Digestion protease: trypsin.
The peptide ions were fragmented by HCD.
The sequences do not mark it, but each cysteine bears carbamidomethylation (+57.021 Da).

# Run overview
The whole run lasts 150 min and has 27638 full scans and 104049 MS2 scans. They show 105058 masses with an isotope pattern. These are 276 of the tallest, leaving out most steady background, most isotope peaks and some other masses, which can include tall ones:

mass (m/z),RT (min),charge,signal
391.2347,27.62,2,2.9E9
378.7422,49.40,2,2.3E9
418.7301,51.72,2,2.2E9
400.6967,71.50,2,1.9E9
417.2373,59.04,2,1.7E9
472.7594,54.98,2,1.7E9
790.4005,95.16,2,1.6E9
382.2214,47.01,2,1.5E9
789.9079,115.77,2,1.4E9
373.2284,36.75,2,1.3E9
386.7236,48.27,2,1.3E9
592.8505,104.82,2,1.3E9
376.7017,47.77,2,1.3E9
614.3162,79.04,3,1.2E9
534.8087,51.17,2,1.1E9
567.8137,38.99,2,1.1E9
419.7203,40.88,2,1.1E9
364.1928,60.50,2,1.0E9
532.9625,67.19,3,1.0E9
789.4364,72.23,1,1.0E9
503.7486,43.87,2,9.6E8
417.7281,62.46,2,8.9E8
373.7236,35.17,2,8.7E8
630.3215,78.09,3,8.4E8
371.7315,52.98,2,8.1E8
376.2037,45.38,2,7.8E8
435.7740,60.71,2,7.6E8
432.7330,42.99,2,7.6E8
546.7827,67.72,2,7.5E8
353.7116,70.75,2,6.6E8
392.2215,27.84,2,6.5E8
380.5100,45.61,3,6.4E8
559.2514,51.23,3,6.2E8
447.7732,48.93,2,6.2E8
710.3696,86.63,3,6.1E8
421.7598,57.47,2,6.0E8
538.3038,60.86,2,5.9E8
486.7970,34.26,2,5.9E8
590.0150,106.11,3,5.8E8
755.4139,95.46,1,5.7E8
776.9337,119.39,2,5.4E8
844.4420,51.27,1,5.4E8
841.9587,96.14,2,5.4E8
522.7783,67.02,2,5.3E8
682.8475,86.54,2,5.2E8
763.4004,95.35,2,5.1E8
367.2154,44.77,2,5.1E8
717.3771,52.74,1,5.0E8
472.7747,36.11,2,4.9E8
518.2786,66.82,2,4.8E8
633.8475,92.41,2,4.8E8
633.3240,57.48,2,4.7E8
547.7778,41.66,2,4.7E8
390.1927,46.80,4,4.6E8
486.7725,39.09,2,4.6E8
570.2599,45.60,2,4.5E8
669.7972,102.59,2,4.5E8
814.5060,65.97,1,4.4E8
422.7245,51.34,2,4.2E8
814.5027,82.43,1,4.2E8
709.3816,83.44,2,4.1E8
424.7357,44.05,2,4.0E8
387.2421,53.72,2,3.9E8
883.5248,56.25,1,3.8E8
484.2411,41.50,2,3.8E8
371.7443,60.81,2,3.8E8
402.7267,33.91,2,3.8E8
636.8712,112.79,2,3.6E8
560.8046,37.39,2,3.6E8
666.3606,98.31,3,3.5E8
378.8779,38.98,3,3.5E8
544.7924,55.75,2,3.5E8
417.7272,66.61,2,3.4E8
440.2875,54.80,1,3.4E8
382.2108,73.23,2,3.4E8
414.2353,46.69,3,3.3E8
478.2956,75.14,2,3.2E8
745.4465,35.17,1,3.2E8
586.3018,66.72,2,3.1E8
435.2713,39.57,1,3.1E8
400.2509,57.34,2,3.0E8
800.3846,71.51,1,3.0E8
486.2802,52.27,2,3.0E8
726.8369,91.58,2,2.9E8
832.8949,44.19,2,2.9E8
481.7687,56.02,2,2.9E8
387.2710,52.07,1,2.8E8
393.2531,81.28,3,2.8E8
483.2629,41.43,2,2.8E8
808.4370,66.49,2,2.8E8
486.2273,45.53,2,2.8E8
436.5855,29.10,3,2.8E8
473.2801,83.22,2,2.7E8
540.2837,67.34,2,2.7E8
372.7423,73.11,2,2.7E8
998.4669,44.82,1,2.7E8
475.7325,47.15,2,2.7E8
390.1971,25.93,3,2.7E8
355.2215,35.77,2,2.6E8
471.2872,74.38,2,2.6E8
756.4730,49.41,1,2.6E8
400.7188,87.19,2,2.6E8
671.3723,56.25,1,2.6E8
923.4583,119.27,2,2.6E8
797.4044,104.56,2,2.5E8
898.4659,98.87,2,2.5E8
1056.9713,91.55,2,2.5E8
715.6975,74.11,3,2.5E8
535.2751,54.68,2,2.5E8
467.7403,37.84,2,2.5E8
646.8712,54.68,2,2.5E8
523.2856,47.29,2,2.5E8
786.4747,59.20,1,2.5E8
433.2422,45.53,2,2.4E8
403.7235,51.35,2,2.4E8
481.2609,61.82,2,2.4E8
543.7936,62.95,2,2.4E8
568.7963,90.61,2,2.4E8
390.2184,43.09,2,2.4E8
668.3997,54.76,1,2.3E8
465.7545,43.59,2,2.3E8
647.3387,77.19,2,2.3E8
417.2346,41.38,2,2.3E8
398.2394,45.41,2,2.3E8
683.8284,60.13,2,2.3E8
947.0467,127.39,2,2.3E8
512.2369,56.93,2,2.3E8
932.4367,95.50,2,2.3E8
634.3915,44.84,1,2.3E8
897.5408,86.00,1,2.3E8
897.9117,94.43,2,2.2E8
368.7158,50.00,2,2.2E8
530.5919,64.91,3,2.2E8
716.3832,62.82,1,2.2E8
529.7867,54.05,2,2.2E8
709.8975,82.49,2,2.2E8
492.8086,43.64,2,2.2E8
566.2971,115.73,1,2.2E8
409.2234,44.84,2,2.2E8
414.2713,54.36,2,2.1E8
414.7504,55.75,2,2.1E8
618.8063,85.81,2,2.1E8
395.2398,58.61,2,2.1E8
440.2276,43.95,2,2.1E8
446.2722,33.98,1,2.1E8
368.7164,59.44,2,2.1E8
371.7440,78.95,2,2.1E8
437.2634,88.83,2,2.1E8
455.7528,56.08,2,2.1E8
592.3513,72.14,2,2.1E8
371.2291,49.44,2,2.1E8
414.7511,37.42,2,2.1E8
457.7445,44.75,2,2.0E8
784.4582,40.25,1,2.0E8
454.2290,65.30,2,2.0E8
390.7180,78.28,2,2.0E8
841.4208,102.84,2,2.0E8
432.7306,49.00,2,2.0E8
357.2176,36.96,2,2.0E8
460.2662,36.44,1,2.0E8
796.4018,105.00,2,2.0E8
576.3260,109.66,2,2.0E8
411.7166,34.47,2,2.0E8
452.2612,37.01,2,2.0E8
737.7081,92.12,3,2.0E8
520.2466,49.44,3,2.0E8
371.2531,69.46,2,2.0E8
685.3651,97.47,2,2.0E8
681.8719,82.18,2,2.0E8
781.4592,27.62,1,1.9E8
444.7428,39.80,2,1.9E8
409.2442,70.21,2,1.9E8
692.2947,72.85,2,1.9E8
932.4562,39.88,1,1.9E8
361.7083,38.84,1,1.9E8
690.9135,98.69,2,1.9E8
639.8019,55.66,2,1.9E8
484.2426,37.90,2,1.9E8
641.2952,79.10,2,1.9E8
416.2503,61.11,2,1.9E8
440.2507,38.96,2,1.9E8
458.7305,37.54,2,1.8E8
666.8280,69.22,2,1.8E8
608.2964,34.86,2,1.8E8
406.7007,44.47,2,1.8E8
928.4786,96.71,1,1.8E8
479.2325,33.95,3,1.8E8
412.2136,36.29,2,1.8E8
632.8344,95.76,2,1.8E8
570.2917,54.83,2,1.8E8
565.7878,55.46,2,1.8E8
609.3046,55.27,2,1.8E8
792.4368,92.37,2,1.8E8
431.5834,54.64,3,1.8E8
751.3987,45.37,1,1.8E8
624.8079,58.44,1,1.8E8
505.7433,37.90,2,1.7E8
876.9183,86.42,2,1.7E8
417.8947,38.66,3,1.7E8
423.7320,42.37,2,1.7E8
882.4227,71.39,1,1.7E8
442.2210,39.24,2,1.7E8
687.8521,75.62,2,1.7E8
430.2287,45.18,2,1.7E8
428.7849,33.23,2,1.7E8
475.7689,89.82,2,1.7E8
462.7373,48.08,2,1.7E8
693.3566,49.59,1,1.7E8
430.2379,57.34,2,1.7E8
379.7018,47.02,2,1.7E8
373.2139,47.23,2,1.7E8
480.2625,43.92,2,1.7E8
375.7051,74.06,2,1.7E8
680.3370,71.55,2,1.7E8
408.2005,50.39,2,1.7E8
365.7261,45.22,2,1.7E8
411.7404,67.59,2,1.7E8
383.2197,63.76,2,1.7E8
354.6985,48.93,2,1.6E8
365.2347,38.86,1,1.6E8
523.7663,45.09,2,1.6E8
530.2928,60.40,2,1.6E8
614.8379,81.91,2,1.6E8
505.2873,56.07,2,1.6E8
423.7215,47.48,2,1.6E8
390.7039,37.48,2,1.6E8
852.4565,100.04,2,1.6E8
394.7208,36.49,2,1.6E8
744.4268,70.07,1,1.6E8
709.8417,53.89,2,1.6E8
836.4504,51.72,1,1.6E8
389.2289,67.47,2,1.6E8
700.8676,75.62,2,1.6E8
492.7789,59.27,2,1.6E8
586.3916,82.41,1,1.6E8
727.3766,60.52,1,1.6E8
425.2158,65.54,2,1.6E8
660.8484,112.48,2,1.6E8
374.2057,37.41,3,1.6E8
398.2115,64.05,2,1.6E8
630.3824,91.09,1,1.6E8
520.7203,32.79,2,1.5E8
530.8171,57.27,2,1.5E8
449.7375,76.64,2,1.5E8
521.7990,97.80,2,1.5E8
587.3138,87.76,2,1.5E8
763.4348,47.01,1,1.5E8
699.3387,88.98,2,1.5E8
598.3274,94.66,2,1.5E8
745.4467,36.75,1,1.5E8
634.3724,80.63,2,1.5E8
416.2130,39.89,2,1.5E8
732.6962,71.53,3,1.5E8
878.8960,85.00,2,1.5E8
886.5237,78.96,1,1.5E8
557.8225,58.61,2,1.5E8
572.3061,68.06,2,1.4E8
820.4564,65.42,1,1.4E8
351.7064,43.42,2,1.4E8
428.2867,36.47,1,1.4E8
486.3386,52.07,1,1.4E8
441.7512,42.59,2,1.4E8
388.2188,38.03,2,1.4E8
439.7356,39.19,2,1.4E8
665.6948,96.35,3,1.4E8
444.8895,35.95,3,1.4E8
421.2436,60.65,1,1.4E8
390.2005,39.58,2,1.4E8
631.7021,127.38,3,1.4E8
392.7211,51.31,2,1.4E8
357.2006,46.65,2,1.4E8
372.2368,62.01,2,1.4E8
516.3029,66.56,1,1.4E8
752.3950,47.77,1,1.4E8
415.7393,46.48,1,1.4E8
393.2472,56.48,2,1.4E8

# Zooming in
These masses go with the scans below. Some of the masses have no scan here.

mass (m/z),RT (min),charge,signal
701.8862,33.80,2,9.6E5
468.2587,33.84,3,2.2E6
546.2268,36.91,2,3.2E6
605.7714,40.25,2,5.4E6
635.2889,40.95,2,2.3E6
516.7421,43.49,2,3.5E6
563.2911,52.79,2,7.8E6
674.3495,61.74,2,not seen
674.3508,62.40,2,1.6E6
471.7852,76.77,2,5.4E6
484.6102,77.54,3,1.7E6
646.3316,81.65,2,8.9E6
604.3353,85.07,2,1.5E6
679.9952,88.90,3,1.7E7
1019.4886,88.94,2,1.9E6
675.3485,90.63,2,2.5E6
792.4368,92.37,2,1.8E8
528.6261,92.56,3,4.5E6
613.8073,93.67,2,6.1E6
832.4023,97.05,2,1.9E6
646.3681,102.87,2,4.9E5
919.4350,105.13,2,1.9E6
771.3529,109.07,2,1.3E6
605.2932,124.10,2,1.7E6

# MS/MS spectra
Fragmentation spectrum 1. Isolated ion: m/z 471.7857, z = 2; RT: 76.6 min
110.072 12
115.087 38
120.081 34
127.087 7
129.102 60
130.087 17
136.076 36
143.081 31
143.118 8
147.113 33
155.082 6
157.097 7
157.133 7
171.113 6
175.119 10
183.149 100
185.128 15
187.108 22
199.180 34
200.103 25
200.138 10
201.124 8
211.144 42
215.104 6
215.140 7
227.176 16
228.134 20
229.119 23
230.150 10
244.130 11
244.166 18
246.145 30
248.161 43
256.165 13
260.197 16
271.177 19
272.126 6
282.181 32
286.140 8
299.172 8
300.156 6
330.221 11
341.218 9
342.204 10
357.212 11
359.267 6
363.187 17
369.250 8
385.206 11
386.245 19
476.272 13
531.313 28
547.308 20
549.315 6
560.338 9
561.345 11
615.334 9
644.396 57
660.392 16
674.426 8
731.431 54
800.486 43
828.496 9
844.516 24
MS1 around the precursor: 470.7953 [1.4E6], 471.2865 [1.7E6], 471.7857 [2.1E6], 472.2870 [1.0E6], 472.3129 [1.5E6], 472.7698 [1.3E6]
Peaks accounted for:
* 147.113 = y1 +K
* 260.197 = y2 +I
* 359.267 = y3 +V
* 531.313 = y5 +GD
* 644.396 = y6 +L
* 800.486 = y8 +GV
* 143.081 = b2 +AA
* 200.103 = b3 +G
* 299.172 = b4 +V
* 129.102 = y1-H2O
* 130.087 = y1-NH3
* 115.087 = a2
* 271.177 = a4
* 228.134 = internal-AGV
* 272.126 = internal-GDV
* 286.140 = internal-LGD
* 341.218 = internal-AGVL
* 385.206 = internal-VLGD
Leading candidate: AAGVLGDVIK
Reliability: 0.98
Next best: n/a

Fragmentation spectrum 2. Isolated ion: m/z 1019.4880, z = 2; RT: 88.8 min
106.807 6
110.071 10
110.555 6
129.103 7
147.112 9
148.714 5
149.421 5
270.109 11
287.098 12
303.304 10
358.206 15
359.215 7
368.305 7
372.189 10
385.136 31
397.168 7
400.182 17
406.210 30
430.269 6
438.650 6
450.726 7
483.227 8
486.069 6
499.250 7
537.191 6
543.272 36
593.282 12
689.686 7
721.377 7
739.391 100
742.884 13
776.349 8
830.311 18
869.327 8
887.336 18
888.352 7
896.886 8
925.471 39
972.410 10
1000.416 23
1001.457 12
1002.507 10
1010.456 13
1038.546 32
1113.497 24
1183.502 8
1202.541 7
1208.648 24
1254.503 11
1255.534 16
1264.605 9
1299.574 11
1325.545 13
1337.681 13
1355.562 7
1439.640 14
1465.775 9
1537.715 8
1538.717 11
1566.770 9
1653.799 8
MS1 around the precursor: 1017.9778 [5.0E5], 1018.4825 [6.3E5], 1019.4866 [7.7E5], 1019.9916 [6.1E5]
Peaks accounted for:
* 147.112 = y1 +K
* 406.210 = y3 +CV
* 543.272 = y4 +H
* 739.391 = y6 +PV
* 925.471 = y7 +W
* 1038.546 = y8 +L
* 1208.648 = y10 +GI
* 1337.681 = y11 +E
* 1465.775 = y12 +Q
* 270.109 = b3 +PGD
* 385.136 = b4 +D
* 830.311 = b8
* 887.336 = b9 +G
* 1000.416 = b10 +I
* 1113.497 = b11 +L
* 1299.574 = b12 +W
* 896.886 = b16^2+
* 129.103 = y1-H2O
* 869.327 = b9-H2O
* 593.282 = internal-PVHCV
* 110.071 = imm. H
Leading candidate: PGDDSTQEGILWPVHCVK
Reliability: 0.99
Next best: n/a

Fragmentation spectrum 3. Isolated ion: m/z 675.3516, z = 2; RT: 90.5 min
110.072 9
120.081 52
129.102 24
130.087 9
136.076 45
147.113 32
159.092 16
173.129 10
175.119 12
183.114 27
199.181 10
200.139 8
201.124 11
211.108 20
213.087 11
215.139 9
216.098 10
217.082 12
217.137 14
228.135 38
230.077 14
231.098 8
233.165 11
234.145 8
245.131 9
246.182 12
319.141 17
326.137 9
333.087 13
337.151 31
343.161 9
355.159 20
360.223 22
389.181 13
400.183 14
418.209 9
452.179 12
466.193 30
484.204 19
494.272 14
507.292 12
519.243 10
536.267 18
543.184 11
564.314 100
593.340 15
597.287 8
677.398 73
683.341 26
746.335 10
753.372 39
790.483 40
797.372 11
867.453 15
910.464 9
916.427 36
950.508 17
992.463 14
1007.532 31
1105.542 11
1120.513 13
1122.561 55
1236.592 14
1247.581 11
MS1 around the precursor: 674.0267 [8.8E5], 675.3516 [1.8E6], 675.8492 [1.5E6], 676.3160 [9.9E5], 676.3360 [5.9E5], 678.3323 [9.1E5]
Peaks accounted for:
* 147.113 = y1 +K
* 246.182 = y2 +V
* 360.223 = y3 +N
* 507.292 = y4 +F
* 564.314 = y5 +G
* 677.398 = y6 +I
* 790.483 = y7 +I
* 950.508 = y8 +C
* 1007.532 = y9 +G
* 1122.561 = y10 +D
* 228.135 = b2 +LN
* 343.161 = b3 +D
* 400.183 = b4 +G
* 129.102 = y1-H2O
* 130.087 = y1-NH3
* 1105.542 = y10-NH3
* 211.108 = b2-NH3
* 326.137 = b3-NH3
* 543.184 = b5-NH3
* 200.139 = a2
* 230.077 = internal-ND
* 319.141 = internal-GFN
* 333.087 = internal-DGC
* 418.209 = internal-GFNV
* 120.081 = imm. F
Leading candidate: LNDGCIIGFNVK
Reliability: 0.99
Next best: n/a

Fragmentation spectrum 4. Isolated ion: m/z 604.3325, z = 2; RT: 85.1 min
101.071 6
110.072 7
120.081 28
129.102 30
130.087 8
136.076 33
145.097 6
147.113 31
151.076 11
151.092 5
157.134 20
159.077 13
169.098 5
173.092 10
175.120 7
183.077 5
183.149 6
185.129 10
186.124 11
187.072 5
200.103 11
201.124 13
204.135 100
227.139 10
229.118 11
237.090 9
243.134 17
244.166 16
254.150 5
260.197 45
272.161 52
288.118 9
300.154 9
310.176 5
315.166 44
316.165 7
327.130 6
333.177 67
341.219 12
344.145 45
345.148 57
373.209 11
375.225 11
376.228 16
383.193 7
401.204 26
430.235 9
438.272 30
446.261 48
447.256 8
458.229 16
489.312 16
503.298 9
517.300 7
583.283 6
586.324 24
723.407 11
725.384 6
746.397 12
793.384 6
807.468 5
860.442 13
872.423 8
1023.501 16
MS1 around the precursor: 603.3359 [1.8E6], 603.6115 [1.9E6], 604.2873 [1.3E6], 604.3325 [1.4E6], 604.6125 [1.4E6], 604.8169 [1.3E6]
Peaks accounted for:
* 147.113 = y1 +K
* 310.176 = y2 +Y
* 807.468 = y7
* 173.092 = b2 +TA
* 288.118 = b3 +D
* 401.204 = b4 +L
* 129.102 = y1-H2O
* 130.087 = y1-NH3
* 383.193 = b4-H2O
* 145.097 = a2
* 373.209 = a4
* 136.076 = imm. Y
Leading candidate: TADLSLSPIYK
Reliability: 0.65
Next best: n/a

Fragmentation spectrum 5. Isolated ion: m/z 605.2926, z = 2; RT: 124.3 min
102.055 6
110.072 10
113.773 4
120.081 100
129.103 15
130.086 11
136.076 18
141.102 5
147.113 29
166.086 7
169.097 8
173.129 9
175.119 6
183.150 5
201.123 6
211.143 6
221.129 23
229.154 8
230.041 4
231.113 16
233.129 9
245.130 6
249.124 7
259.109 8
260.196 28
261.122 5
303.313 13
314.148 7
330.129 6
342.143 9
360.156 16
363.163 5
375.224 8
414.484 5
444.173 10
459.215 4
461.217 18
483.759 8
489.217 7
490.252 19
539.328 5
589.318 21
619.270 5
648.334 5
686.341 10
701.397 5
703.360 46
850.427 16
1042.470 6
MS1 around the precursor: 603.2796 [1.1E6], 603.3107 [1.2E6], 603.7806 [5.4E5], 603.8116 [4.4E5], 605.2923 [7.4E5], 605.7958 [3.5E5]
Peaks accounted for:
* 147.113 = y1 +K
* 260.196 = y2 +I
* 375.224 = y3 +D
* 490.252 = y4 +D
* 589.318 = y5 +V
* 703.360 = y6 +N
* 850.427 = y7 +F
* 259.109 = b2 +(pyro)-QF
* 360.156 = b3 +T
* 129.103 = y1-H2O
* 130.086 = y1-NH3
* 686.341 = y6-NH3
* 342.143 = b3-H2O
* 489.217 = b4-H2O
* 231.113 = a2
* 221.129 = internal-FT-CO
* 249.124 = internal-FT
* 330.129 = internal-VDD
* 363.163 = internal-TFN
* 444.173 = internal-NVDD
* 120.081 = imm. F
Leading candidate: (pyro)-QFTFNVDDIK
Reliability: 0.99
Next best: n/a

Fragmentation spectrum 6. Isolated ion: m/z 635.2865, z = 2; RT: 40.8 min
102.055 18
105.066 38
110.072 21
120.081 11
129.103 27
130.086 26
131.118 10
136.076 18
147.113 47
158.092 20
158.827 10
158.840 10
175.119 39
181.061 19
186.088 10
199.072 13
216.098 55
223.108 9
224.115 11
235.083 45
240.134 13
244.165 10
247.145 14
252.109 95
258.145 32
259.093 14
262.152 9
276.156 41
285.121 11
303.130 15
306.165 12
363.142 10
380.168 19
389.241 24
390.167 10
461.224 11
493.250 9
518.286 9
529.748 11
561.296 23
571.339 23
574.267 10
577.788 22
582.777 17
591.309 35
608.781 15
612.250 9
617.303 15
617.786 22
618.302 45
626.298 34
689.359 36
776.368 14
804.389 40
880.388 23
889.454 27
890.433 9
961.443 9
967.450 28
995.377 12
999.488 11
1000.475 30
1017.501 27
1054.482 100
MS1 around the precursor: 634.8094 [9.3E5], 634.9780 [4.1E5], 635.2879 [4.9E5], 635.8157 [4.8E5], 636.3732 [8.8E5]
Peaks accounted for:
* 175.119 = y1 +R
* 262.152 = y2 +S
* 561.296 = y5 +GEI
* 689.359 = y6 +Q
* 804.389 = y7 +D
* 967.450 = y8 +Y
* 1054.482 = y9 +S
* 216.098 = b2 +SQ
* 303.130 = b3 +S
* 158.092 = y1-NH3
* 199.072 = b2-NH3
* 285.121 = b3-H2O
* 102.055 = imm. E
* 136.076 = imm. Y
Leading candidate: SQSYDQGEISR
Reliability: 0.95
Next best: n/a
Another precursor seems to contribute: NHQLEEEIEK, 2+, precursor 634.81. Ions: y1 147.113, b2 252.109, y2 276.156, b3 380.168, y3 389.241, b4 493.250, y4 518.286, y6 776.368, y7 889.454

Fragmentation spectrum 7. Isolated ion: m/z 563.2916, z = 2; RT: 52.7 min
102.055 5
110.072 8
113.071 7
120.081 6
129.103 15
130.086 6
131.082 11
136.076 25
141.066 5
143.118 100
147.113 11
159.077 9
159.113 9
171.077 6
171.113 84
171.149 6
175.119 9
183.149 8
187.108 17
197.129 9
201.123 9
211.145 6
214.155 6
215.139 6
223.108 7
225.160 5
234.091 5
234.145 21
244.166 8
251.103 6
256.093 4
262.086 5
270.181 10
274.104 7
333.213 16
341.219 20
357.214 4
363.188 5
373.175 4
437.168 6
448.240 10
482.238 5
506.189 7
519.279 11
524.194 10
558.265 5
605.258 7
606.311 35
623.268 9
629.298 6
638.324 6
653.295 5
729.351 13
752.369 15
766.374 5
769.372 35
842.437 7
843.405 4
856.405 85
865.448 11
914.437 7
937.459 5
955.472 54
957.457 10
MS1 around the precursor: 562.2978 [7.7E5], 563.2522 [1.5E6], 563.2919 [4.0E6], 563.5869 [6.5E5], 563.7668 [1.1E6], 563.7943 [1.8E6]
Peaks accounted for:
* 147.113 = y1 +K
* 234.145 = y2 +S
* 333.213 = y3 +V
* 448.240 = y4 +D
* 519.279 = y5 +A
* 606.311 = y6 +S
* 769.372 = y7 +Y
* 856.405 = y8 +S
* 955.472 = y9 +V
* 171.113 = b2 +AV
* 270.181 = b3 +V
* 357.214 = b4 +S
* 129.103 = y1-H2O
* 130.086 = y1-NH3
* 937.459 = y9-H2O
* 143.118 = a2
* 131.082 = internal-SA-CO
* 141.066 = internal-SA-H2O
* 159.077 = internal-SA
* 159.113 = internal-VS-CO
* 187.108 = internal-VS
* 223.108 = internal-SY-CO
* 251.103 = internal-SY
* 256.093 = internal-SAD-H2O
* 274.104 = internal-SAD
* 437.168 = internal-YSAD
* 136.076 = imm. Y
Leading candidate: AVVSYSADVSK
Reliability: 0.99
Next best: n/a

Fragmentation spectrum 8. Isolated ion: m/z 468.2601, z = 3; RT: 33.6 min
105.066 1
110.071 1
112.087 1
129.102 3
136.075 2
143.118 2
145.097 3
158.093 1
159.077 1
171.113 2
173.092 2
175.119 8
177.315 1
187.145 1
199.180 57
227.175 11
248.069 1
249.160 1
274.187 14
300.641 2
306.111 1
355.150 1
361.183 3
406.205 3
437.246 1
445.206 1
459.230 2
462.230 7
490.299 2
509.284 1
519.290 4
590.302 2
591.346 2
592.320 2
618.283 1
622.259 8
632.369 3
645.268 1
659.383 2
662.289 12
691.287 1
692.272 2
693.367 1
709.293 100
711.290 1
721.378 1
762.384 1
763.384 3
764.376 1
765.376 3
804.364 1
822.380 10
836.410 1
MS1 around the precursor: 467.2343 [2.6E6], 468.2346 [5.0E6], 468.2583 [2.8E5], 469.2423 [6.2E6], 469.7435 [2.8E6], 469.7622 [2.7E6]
Peaks accounted for:
* 175.119 = y1 +R
* 490.299 = y4 +TTI
* 591.346 = y5 +T
* 509.284 = b5
* 158.093 = y1-NH3
* 592.320 = b6-H2O
* 693.367 = b7-H2O
* 112.087 = imm. R-NH3
Leading candidate: RPPTGTTTTTTIR
Reliability: 0.90
Next best: n/a

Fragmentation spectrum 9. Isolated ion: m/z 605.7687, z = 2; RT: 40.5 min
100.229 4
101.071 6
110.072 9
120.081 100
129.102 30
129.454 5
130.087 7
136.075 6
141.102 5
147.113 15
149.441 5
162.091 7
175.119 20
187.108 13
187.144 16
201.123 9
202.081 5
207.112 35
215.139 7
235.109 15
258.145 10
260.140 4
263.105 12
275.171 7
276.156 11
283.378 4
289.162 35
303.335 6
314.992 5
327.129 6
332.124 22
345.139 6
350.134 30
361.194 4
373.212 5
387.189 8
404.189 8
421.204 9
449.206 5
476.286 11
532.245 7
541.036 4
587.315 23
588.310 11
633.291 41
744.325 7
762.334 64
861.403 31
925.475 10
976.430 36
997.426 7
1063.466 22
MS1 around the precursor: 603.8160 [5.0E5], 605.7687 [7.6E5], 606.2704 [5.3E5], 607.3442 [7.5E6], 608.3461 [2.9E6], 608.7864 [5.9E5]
Peaks accounted for:
* 175.119 = y1 +R
* 289.162 = y3 +GG
* 404.189 = y4 +D
* 532.245 = y5 +Q
* 633.291 = y6 +T
* 762.334 = y7 +E
* 861.403 = y8 +V
* 976.430 = y9 +D
* 1063.466 = y10 +S
* 235.109 = b2 +FS
* 350.134 = b3 +D
* 449.206 = b4 +V
* 744.325 = y7-H2O
* 332.124 = b3-H2O
* 207.112 = a2
* 327.129 = internal-TQD-H2O
* 345.139 = internal-TQD
* 101.071 = imm. Q
* 120.081 = imm. F
Leading candidate: FSDVETQDGGR
Reliability: 0.99
Next best: n/a

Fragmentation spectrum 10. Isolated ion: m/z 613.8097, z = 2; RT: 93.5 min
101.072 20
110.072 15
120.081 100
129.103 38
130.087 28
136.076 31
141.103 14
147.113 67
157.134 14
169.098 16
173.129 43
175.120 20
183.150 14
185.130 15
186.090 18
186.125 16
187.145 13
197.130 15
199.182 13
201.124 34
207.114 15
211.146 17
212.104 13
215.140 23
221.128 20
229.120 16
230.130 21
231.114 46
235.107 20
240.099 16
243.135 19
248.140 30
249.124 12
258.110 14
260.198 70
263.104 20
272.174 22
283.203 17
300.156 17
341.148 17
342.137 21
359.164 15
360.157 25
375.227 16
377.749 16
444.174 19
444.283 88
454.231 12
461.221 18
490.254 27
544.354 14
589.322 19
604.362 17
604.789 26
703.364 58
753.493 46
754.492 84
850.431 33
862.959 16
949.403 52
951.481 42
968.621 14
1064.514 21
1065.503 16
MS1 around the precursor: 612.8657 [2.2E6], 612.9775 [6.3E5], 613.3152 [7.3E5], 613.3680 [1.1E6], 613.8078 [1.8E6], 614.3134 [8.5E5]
Against scan 5, this peptide measures about 17.03 Da heavier. The peaks in common include that scan's y1, y2, y3, y4, y5, y6 and y7.
Peaks accounted for:
* 147.113 = y1 +K
* 260.198 = y2 +I
* 375.227 = y3 +D
* 490.254 = y4 +D
* 589.322 = y5 +V
* 703.364 = y6 +N
* 850.431 = y7 +F
* 951.481 = y8 +T
* 129.103 = y1-H2O
* 130.087 = y1-NH3
* 360.157 = b3-NH3
* 949.403 = b8-H2O
* 101.072 = a1
* 248.140 = a2
* 444.174 = internal-NVDD
* 120.081 = imm. F
Leading candidate: QFTFNVDDIK
Reliability: 0.99
Next best: n/a

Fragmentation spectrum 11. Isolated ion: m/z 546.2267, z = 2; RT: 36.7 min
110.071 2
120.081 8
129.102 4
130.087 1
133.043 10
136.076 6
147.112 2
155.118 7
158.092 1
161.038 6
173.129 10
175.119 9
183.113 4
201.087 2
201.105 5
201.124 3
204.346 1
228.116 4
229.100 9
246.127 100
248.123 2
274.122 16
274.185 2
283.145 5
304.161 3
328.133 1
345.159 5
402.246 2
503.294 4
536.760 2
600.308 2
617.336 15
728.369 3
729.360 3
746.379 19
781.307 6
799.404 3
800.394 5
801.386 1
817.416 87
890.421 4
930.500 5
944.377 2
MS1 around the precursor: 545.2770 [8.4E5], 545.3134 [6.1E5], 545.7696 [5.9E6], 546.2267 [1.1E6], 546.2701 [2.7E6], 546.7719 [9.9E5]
Peaks accounted for:
* 147.112 = y1 +K
* 781.307 = y7
* 944.377 = y8 +Y
* 129.102 = y1-H2O
* 130.087 = y1-NH3
* 283.145 = a2
* 120.081 = imm. F
* 133.043 = imm. C(cam)
* 136.076 = imm. Y
Leading candidate: FYGDNCTSK
Reliability: 0.90
Next best: n/a
Another precursor seems to contribute: CIAENTQVR, 2+, precursor 545.77. Ions: y1 175.119, b2 274.122, y2 274.185, b3 345.159, y3 402.246, y4 503.294, y5 617.336, y6 746.379, y7 817.416, y8 930.500

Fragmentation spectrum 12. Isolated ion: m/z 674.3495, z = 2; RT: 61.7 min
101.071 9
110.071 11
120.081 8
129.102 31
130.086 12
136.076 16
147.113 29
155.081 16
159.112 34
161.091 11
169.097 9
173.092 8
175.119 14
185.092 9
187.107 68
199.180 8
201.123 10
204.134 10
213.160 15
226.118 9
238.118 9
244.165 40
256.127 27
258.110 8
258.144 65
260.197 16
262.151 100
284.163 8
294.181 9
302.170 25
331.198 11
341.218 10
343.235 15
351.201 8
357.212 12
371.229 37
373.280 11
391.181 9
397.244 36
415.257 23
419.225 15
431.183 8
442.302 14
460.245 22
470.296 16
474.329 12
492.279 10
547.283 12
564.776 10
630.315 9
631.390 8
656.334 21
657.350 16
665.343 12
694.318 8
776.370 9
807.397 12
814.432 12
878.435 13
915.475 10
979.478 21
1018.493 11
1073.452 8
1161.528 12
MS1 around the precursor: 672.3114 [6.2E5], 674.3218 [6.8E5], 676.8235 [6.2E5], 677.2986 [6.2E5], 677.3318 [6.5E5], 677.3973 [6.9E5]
Peaks accounted for:
* 147.113 = y1 +K
* 204.134 = y2 +G
* 419.225 = y5 +SGA
* 547.283 = y7 +GA
* 694.318 = y8 +M(ox)
* 807.397 = y9 +L
* 878.435 = y10 +A
* 979.478 = y11 +T
* 155.081 = b2 +PG
* 256.127 = b3 +T
* 129.102 = y1-H2O
* 130.086 = y1-NH3
* 187.107 = y2-NH3
* 258.144 = y3-NH3
* 630.315 = y8-CH4SO
* 238.118 = b3-H2O
* 351.201 = b4-H2O
* 665.343 = precursor-H2O^2+
Leading candidate: PGTLTALM(ox)GASGAGK
Reliability: 0.99
Next best: n/a

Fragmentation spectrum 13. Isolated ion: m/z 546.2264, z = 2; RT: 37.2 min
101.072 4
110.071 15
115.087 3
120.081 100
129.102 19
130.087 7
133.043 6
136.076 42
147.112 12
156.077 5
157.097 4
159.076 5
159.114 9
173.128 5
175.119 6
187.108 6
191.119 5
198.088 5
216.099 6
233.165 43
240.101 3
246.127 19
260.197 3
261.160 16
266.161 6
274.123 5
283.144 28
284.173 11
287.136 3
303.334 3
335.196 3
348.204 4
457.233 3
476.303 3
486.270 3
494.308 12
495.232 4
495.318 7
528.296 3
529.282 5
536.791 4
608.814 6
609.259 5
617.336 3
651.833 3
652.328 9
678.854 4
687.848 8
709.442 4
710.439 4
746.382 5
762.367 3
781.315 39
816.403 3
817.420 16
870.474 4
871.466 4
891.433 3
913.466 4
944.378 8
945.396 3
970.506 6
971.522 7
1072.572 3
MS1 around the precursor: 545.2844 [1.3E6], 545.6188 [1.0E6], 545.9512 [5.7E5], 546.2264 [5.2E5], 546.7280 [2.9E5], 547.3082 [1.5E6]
The same precursor as scan 11. Shared peaks include that scan's y1, y7 and y8.
Peaks accounted for:
* 147.112 = y1 +K
* 335.196 = y3 +TS
* 495.232 = y4 +C
* 609.259 = y5 +N
* 781.315 = y7 +GD
* 944.378 = y8 +Y
* 129.102 = y1-H2O
* 130.087 = y1-NH3
* 283.144 = a2
* 120.081 = imm. F
* 133.043 = imm. C(cam)
* 136.076 = imm. Y
Leading candidate: FYGDNCTSK
Reliability: 0.99
Next best: n/a

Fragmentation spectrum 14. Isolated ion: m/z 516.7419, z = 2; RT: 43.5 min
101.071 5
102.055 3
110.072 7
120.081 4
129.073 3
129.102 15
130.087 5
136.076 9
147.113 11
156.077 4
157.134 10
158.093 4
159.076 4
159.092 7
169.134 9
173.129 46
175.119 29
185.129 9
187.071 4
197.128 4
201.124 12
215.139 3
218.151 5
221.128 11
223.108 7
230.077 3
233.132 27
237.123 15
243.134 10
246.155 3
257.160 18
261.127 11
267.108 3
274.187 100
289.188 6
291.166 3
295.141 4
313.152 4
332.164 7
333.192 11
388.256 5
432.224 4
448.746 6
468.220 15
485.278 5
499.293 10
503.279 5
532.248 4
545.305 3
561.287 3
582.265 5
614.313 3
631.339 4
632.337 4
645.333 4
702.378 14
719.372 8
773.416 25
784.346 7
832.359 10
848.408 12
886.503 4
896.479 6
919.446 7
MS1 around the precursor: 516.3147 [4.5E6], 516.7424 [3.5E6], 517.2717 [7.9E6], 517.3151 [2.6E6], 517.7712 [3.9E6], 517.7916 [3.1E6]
Peaks accounted for:
* 156.077 = y1 +H
* 468.220 = y4 +PSQ
* 582.265 = y5 +N
* 832.359 = y7 +SY
* 201.124 = b2 +SI
* 267.108 = y2-NH3
* 173.129 = a2
* 101.071 = imm. Q
* 110.072 = imm. H
* 136.076 = imm. Y
Leading candidate: SISYNPSQH
Reliability: 0.65
Next best: n/a

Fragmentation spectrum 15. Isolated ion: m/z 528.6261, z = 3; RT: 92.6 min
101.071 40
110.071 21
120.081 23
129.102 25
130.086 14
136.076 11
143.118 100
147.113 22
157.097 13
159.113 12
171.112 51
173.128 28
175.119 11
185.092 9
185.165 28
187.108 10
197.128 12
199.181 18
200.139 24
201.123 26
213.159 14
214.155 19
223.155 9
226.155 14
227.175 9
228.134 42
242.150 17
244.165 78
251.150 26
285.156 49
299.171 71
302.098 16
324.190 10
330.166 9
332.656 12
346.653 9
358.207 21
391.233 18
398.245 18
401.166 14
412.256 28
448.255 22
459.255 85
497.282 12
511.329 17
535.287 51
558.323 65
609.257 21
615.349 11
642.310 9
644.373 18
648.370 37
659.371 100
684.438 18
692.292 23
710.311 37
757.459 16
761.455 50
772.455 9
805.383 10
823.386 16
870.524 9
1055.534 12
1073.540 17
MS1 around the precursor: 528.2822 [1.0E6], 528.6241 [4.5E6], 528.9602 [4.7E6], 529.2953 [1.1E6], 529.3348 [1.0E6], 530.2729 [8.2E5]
Peaks accounted for:
* 147.113 = y1 +K
* 244.165 = y2 +P
* 358.207 = y3 +N
* 459.255 = y4 +T
* 558.323 = y5 +V
* 659.371 = y6 +T
* 772.455 = y7 +L
* 1073.540 = y10 +ADD
* 171.112 = b2 +GI
* 299.171 = b3 +Q
* 412.256 = b4 +I
* 129.102 = y1-H2O
* 130.086 = y1-NH3
* 226.155 = y2-H2O
* 1055.534 = y10-H2O
* 143.118 = a2
* 173.128 = internal-TV-CO
* 185.165 = internal-IV-CO
* 201.123 = internal-TV
* 213.159 = internal-IV
* 214.155 = internal-IQ-CO
* 242.150 = internal-IQ
* 302.098 = internal-ADD
* 330.166 = internal-DLT
* 401.166 = internal-VADD
* 101.071 = imm. Q
Leading candidate: GIQIVADDLTVTNPK
Reliability: 0.99
Next best: n/a

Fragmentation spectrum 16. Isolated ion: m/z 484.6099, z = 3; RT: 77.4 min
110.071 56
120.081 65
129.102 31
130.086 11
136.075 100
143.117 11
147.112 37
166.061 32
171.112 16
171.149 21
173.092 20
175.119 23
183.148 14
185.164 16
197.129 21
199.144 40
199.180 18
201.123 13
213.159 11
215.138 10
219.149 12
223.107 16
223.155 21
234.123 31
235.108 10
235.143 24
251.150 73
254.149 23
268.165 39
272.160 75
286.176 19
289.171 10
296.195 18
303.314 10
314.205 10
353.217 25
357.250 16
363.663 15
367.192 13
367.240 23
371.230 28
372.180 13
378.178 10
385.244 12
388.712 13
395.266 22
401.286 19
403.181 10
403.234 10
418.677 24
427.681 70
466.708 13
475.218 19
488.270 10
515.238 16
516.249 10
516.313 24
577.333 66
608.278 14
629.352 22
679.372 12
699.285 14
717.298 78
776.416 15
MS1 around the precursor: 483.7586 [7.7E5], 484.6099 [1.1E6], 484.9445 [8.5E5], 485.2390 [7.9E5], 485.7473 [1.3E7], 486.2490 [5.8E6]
Peaks accounted for:
* 147.112 = y1 +K
* 367.192 = y3 +GY
* 577.333 = y5 +PL
* 289.171 = y5^2+
* 403.181 = b4
* 629.352 = b6 +II
* 776.416 = b7 +F
* 388.712 = b7^2+
* 129.102 = y1-H2O
* 130.086 = y1-NH3
* 268.165 = internal-PLG
* 110.071 = imm. H
* 120.081 = imm. F
* 136.075 = imm. Y
Leading candidate: AHHGIIFVPLGYK
Reliability: 0.99
Next best: n/a

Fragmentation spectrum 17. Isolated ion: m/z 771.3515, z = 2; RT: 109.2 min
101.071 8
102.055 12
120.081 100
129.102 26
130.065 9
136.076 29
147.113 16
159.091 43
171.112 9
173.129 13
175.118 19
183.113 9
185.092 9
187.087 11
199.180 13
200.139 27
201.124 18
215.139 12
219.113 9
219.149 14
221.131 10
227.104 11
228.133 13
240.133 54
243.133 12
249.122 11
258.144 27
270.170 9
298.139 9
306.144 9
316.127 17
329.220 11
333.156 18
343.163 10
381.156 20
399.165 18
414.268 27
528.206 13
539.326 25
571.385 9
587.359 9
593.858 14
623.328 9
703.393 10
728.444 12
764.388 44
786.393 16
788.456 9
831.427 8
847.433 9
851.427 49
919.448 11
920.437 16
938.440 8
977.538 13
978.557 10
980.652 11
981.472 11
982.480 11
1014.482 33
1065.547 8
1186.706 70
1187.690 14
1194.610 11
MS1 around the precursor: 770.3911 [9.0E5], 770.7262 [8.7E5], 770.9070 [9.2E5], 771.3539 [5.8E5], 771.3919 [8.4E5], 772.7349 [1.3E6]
Peaks accounted for:
* 175.118 = y1 +R
* 764.388 = y6
* 851.427 = y7 +S
* 1014.482 = y8 +Y
* 399.165 = b3 +(pyro)-QTW
* 528.206 = b4 +E
* 381.156 = b3-H2O
* 185.092 = a2
* 101.071 = imm. Q
* 102.055 = imm. E
* 136.076 = imm. Y
* 159.091 = imm. W
Leading candidate: (pyro)-QTWEYSPEYSIR
Reliability: 0.90
Next best: n/a

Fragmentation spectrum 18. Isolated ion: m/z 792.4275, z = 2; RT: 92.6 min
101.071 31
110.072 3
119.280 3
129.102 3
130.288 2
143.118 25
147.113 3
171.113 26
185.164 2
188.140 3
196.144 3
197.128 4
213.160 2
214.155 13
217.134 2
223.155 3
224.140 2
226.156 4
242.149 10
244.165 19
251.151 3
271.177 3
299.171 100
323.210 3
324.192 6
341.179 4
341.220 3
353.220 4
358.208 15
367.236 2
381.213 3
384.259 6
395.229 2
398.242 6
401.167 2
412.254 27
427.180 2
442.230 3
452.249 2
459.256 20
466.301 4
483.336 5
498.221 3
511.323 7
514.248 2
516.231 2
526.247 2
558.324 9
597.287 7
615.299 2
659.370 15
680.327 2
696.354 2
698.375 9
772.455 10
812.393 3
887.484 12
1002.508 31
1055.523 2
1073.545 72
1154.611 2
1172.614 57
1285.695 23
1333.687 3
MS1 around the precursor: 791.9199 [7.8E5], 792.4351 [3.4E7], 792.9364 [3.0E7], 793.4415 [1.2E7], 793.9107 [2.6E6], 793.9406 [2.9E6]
Same neutral mass as scan 15, in a different charge state and at about the same time. The peaks in common include scan 15's y1, y2, y3, y4, y5, y6, y7 and y10.
Peaks accounted for:
* 147.113 = y1 +K
* 244.165 = y2 +P
* 358.208 = y3 +N
* 459.256 = y4 +T
* 558.324 = y5 +V
* 659.370 = y6 +T
* 772.455 = y7 +L
* 887.484 = y8 +D
* 1002.508 = y9 +D
* 1073.545 = y10 +A
* 1172.614 = y11 +V
* 1285.695 = y12 +I
* 171.113 = b2 +GI
* 299.171 = b3 +Q
* 412.254 = b4 +I
* 511.323 = b5 +V
* 129.102 = y1-H2O
* 226.156 = y2-H2O
* 341.179 = y3-NH3
* 442.230 = y4-NH3
* 1154.611 = y11-H2O
* 698.375 = y13-H2O^2+
* 395.229 = b4-NH3
* 143.118 = a2
* 271.177 = a3
* 384.259 = a4
* 185.164 = internal-IV-CO
* 213.160 = internal-IV
* 214.155 = internal-IQ-CO
* 242.149 = internal-IQ
* 341.220 = internal-QIV
* 401.167 = internal-VADD
* 101.071 = imm. Q
Leading candidate: GIQIVADDLTVTNPK
Reliability: 0.90
Next best: n/a

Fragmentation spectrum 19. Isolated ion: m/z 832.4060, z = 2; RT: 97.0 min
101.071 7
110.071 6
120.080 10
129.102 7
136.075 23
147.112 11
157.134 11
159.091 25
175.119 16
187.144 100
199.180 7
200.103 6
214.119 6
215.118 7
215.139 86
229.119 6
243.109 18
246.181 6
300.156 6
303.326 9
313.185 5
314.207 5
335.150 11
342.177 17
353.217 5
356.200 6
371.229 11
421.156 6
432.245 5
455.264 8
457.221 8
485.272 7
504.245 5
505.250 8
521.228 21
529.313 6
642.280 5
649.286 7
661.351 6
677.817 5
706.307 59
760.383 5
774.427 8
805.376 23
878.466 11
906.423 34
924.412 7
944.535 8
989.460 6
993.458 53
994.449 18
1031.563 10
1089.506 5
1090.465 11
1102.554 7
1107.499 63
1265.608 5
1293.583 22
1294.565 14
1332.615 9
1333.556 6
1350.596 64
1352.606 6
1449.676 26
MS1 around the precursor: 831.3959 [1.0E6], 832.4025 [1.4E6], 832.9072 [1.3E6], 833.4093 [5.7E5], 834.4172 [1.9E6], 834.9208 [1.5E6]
Peaks accounted for:
* 175.119 = y1 +R
* 335.150 = y2 +C
* 521.228 = y3 +W
* 649.286 = y4 +Q
* 706.307 = y5 +G
* 805.376 = y6 +V
* 906.423 = y7 +T
* 993.458 = y8 +S
* 1107.499 = y9 +N
* 1293.583 = y10 +W
* 1350.596 = y11 +G
* 1449.676 = y12 +V
* 215.139 = b2 +TI
* 314.207 = b3 +V
* 371.229 = b4 +G
* 1090.465 = y9-NH3
* 353.217 = b4-H2O
* 187.144 = a2
* 457.221 = internal-VGWN
* 101.071 = imm. Q
* 159.091 = imm. W
Leading candidate: TIVGWNSTVGQWCR
Reliability: 0.99
Next best: n/a

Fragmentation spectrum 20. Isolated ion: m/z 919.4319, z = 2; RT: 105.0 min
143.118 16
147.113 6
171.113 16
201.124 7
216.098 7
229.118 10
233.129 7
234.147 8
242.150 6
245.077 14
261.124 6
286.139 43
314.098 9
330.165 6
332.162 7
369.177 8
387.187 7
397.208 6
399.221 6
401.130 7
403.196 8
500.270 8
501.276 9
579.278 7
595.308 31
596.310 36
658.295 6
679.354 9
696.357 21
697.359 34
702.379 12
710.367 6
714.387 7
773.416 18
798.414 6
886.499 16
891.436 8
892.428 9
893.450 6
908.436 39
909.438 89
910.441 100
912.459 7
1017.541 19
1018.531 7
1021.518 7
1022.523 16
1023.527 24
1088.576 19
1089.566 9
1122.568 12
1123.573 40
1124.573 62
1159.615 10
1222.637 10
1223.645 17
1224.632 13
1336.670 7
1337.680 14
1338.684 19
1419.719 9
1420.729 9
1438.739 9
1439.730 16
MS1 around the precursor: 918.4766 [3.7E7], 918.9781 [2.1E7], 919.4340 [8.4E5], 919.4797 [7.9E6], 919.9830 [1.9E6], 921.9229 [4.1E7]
Peaks accounted for:
* 147.113 = y1 +K
* 702.379 = y7
* 773.416 = y8 +A
* 886.499 = y9 +L
* 1017.541 = y10 +M
* 1088.576 = y11 +A
* 1159.615 = y12 +A
* 1419.719 = y14 +PY
* 710.367 = y14^2+
* 245.077 = b2 +DE
* 201.124 = y2-NH3
* 500.270 = y10-H2O^2+
* 314.098 = b3-H2O
* 401.130 = b4-H2O
* 242.150 = internal-VAA
* 286.139 = internal-DVA
* 332.162 = internal-PYA
* 403.196 = internal-PYAA
* 1420.729 = y14 isotope
Leading candidate: DESSPYAAMLAAQDVAAK
Reliability: 0.99
Next best: n/a

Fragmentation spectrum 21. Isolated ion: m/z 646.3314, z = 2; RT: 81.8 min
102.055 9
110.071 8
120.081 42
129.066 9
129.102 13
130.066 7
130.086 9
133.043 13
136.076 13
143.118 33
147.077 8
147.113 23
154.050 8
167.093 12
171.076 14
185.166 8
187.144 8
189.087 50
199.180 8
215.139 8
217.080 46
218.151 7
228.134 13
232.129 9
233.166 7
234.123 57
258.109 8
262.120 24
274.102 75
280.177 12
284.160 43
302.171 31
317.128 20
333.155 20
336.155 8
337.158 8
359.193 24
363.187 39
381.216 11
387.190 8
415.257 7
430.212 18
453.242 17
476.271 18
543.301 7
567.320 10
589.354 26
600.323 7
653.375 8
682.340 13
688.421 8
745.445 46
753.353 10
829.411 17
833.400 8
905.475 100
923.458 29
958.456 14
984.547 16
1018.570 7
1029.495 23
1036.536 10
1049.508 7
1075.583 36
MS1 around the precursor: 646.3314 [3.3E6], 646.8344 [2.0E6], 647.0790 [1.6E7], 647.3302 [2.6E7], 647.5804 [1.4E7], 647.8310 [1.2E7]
Peaks accounted for:
* 147.113 = y1 +K
* 363.187 = y3 +TD
* 476.271 = y4 +I
* 589.354 = y5 +L
* 688.421 = y6 +V
* 745.445 = y7 +G
* 905.475 = y8 +C
* 453.242 = y8^2+
* 1075.583 = y10 +GI
* 217.080 = b2 +SE
* 274.102 = b3 +G
* 387.190 = b4 +I
* 129.102 = y1-H2O
* 130.086 = y1-NH3
* 189.087 = a2
* 359.193 = a4
* 187.144 = internal-IT-CO
* 215.139 = internal-IT
* 317.128 = internal-CGV
* 430.212 = internal-ICGV
* 102.055 = imm. E
* 133.043 = imm. C(cam)
Leading candidate: SEGICGVLITDK
Reliability: 0.99
Next best: n/a

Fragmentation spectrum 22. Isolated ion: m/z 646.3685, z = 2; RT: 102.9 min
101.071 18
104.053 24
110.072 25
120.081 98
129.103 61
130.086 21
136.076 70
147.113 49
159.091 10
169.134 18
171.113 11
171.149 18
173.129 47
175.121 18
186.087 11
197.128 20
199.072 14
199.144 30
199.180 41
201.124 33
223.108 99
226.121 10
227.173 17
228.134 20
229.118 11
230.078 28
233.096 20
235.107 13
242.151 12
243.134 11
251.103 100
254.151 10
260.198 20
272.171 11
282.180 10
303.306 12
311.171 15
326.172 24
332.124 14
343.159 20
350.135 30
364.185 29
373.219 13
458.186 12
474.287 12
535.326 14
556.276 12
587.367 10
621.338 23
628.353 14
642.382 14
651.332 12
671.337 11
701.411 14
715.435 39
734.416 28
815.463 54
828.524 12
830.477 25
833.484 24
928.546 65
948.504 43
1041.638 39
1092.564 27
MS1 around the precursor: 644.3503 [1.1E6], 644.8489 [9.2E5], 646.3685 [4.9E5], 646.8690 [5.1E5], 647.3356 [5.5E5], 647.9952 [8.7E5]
Peaks accounted for:
* 147.113 = y1 +K
* 260.198 = y2 +L
* 474.287 = y4 +DV
* 587.367 = y5 +I
* 701.411 = y6 +N
* 815.463 = y7 +N
* 928.546 = y8 +L
* 1041.638 = y9 +L
* 251.103 = b2 +SY
* 364.185 = b3 +L
* 129.103 = y1-H2O
* 130.086 = y1-NH3
* 233.096 = b2-H2O
* 223.108 = a2
* 343.159 = internal-NID
* 136.076 = imm. Y
Leading candidate: SYLLNNIDVLK
Reliability: 0.99
Next best: n/a

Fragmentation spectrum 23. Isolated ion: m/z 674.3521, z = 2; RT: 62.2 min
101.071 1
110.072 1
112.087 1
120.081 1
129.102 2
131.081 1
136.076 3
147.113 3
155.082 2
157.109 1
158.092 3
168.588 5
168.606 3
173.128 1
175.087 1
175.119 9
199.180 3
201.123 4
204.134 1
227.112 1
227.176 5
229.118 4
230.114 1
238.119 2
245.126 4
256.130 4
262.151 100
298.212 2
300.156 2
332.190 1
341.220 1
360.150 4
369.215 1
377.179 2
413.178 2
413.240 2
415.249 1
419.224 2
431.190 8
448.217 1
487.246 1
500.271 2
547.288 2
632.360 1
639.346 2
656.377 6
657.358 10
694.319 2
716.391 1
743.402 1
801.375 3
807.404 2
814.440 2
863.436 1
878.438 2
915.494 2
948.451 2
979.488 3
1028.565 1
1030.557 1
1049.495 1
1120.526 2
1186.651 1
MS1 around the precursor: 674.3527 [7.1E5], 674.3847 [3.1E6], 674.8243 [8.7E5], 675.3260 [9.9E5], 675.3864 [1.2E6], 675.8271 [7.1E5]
Same precursor as scan 12. Recurring here: that scan's y1, y2, y5, y7, y8, y9, y10 and y11.
Peaks accounted for:
* 147.113 = y1 +K
* 204.134 = y2 +G
* 332.190 = y4 +GA
* 419.224 = y5 +S
* 547.288 = y7 +GA
* 694.319 = y8 +M(ox)
* 807.404 = y9 +L
* 878.438 = y10 +A
* 979.488 = y11 +T
* 155.082 = b2 +PG
* 256.130 = b3 +T
* 369.215 = b4 +L
* 129.102 = y1-H2O
* 743.402 = y9-CH4SO
* 814.440 = y10-CH4SO
* 915.494 = y11-CH4SO
* 1186.651 = y14-CH4SO
* 238.119 = b3-H2O
* 341.220 = a4
Leading candidate: PGTLTALM(ox)GASGAGK
Reliability: 0.90
Next best: n/a

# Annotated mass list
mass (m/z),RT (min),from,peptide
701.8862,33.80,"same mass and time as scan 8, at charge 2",RPPTGTTTTTTIR
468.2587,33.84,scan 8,RPPTGTTTTTTIR
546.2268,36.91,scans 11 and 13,FYGDNCTSK
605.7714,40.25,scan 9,FSDVETQDGGR
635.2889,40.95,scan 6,SQSYDQGEISR
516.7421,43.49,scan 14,SISYNPSQH (uncertain)
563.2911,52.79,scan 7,AVVSYSADVSK
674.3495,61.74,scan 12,PGTLTALM(ox)GASGAGK
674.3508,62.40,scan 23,PGTLTALM(ox)GASGAGK
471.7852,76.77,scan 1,AAGVLGDVIK
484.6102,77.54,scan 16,AHHGIIFVPLGYK
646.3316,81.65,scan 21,SEGICGVLITDK
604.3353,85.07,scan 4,TADLSLSPIYK (uncertain)
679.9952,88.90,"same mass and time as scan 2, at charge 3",PGDDSTQEGILWPVHCVK
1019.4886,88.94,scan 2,PGDDSTQEGILWPVHCVK
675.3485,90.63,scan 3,LNDGCIIGFNVK
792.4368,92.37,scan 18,GIQIVADDLTVTNPK
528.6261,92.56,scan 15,GIQIVADDLTVTNPK
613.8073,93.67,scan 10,QFTFNVDDIK
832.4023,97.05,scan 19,TIVGWNSTVGQWCR
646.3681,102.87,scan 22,SYLLNNIDVLK
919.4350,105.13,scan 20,DESSPYAAMLAAQDVAAK
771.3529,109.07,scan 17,(pyro)-QTWEYSPEYSIR
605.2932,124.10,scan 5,(pyro)-QFTFNVDDIK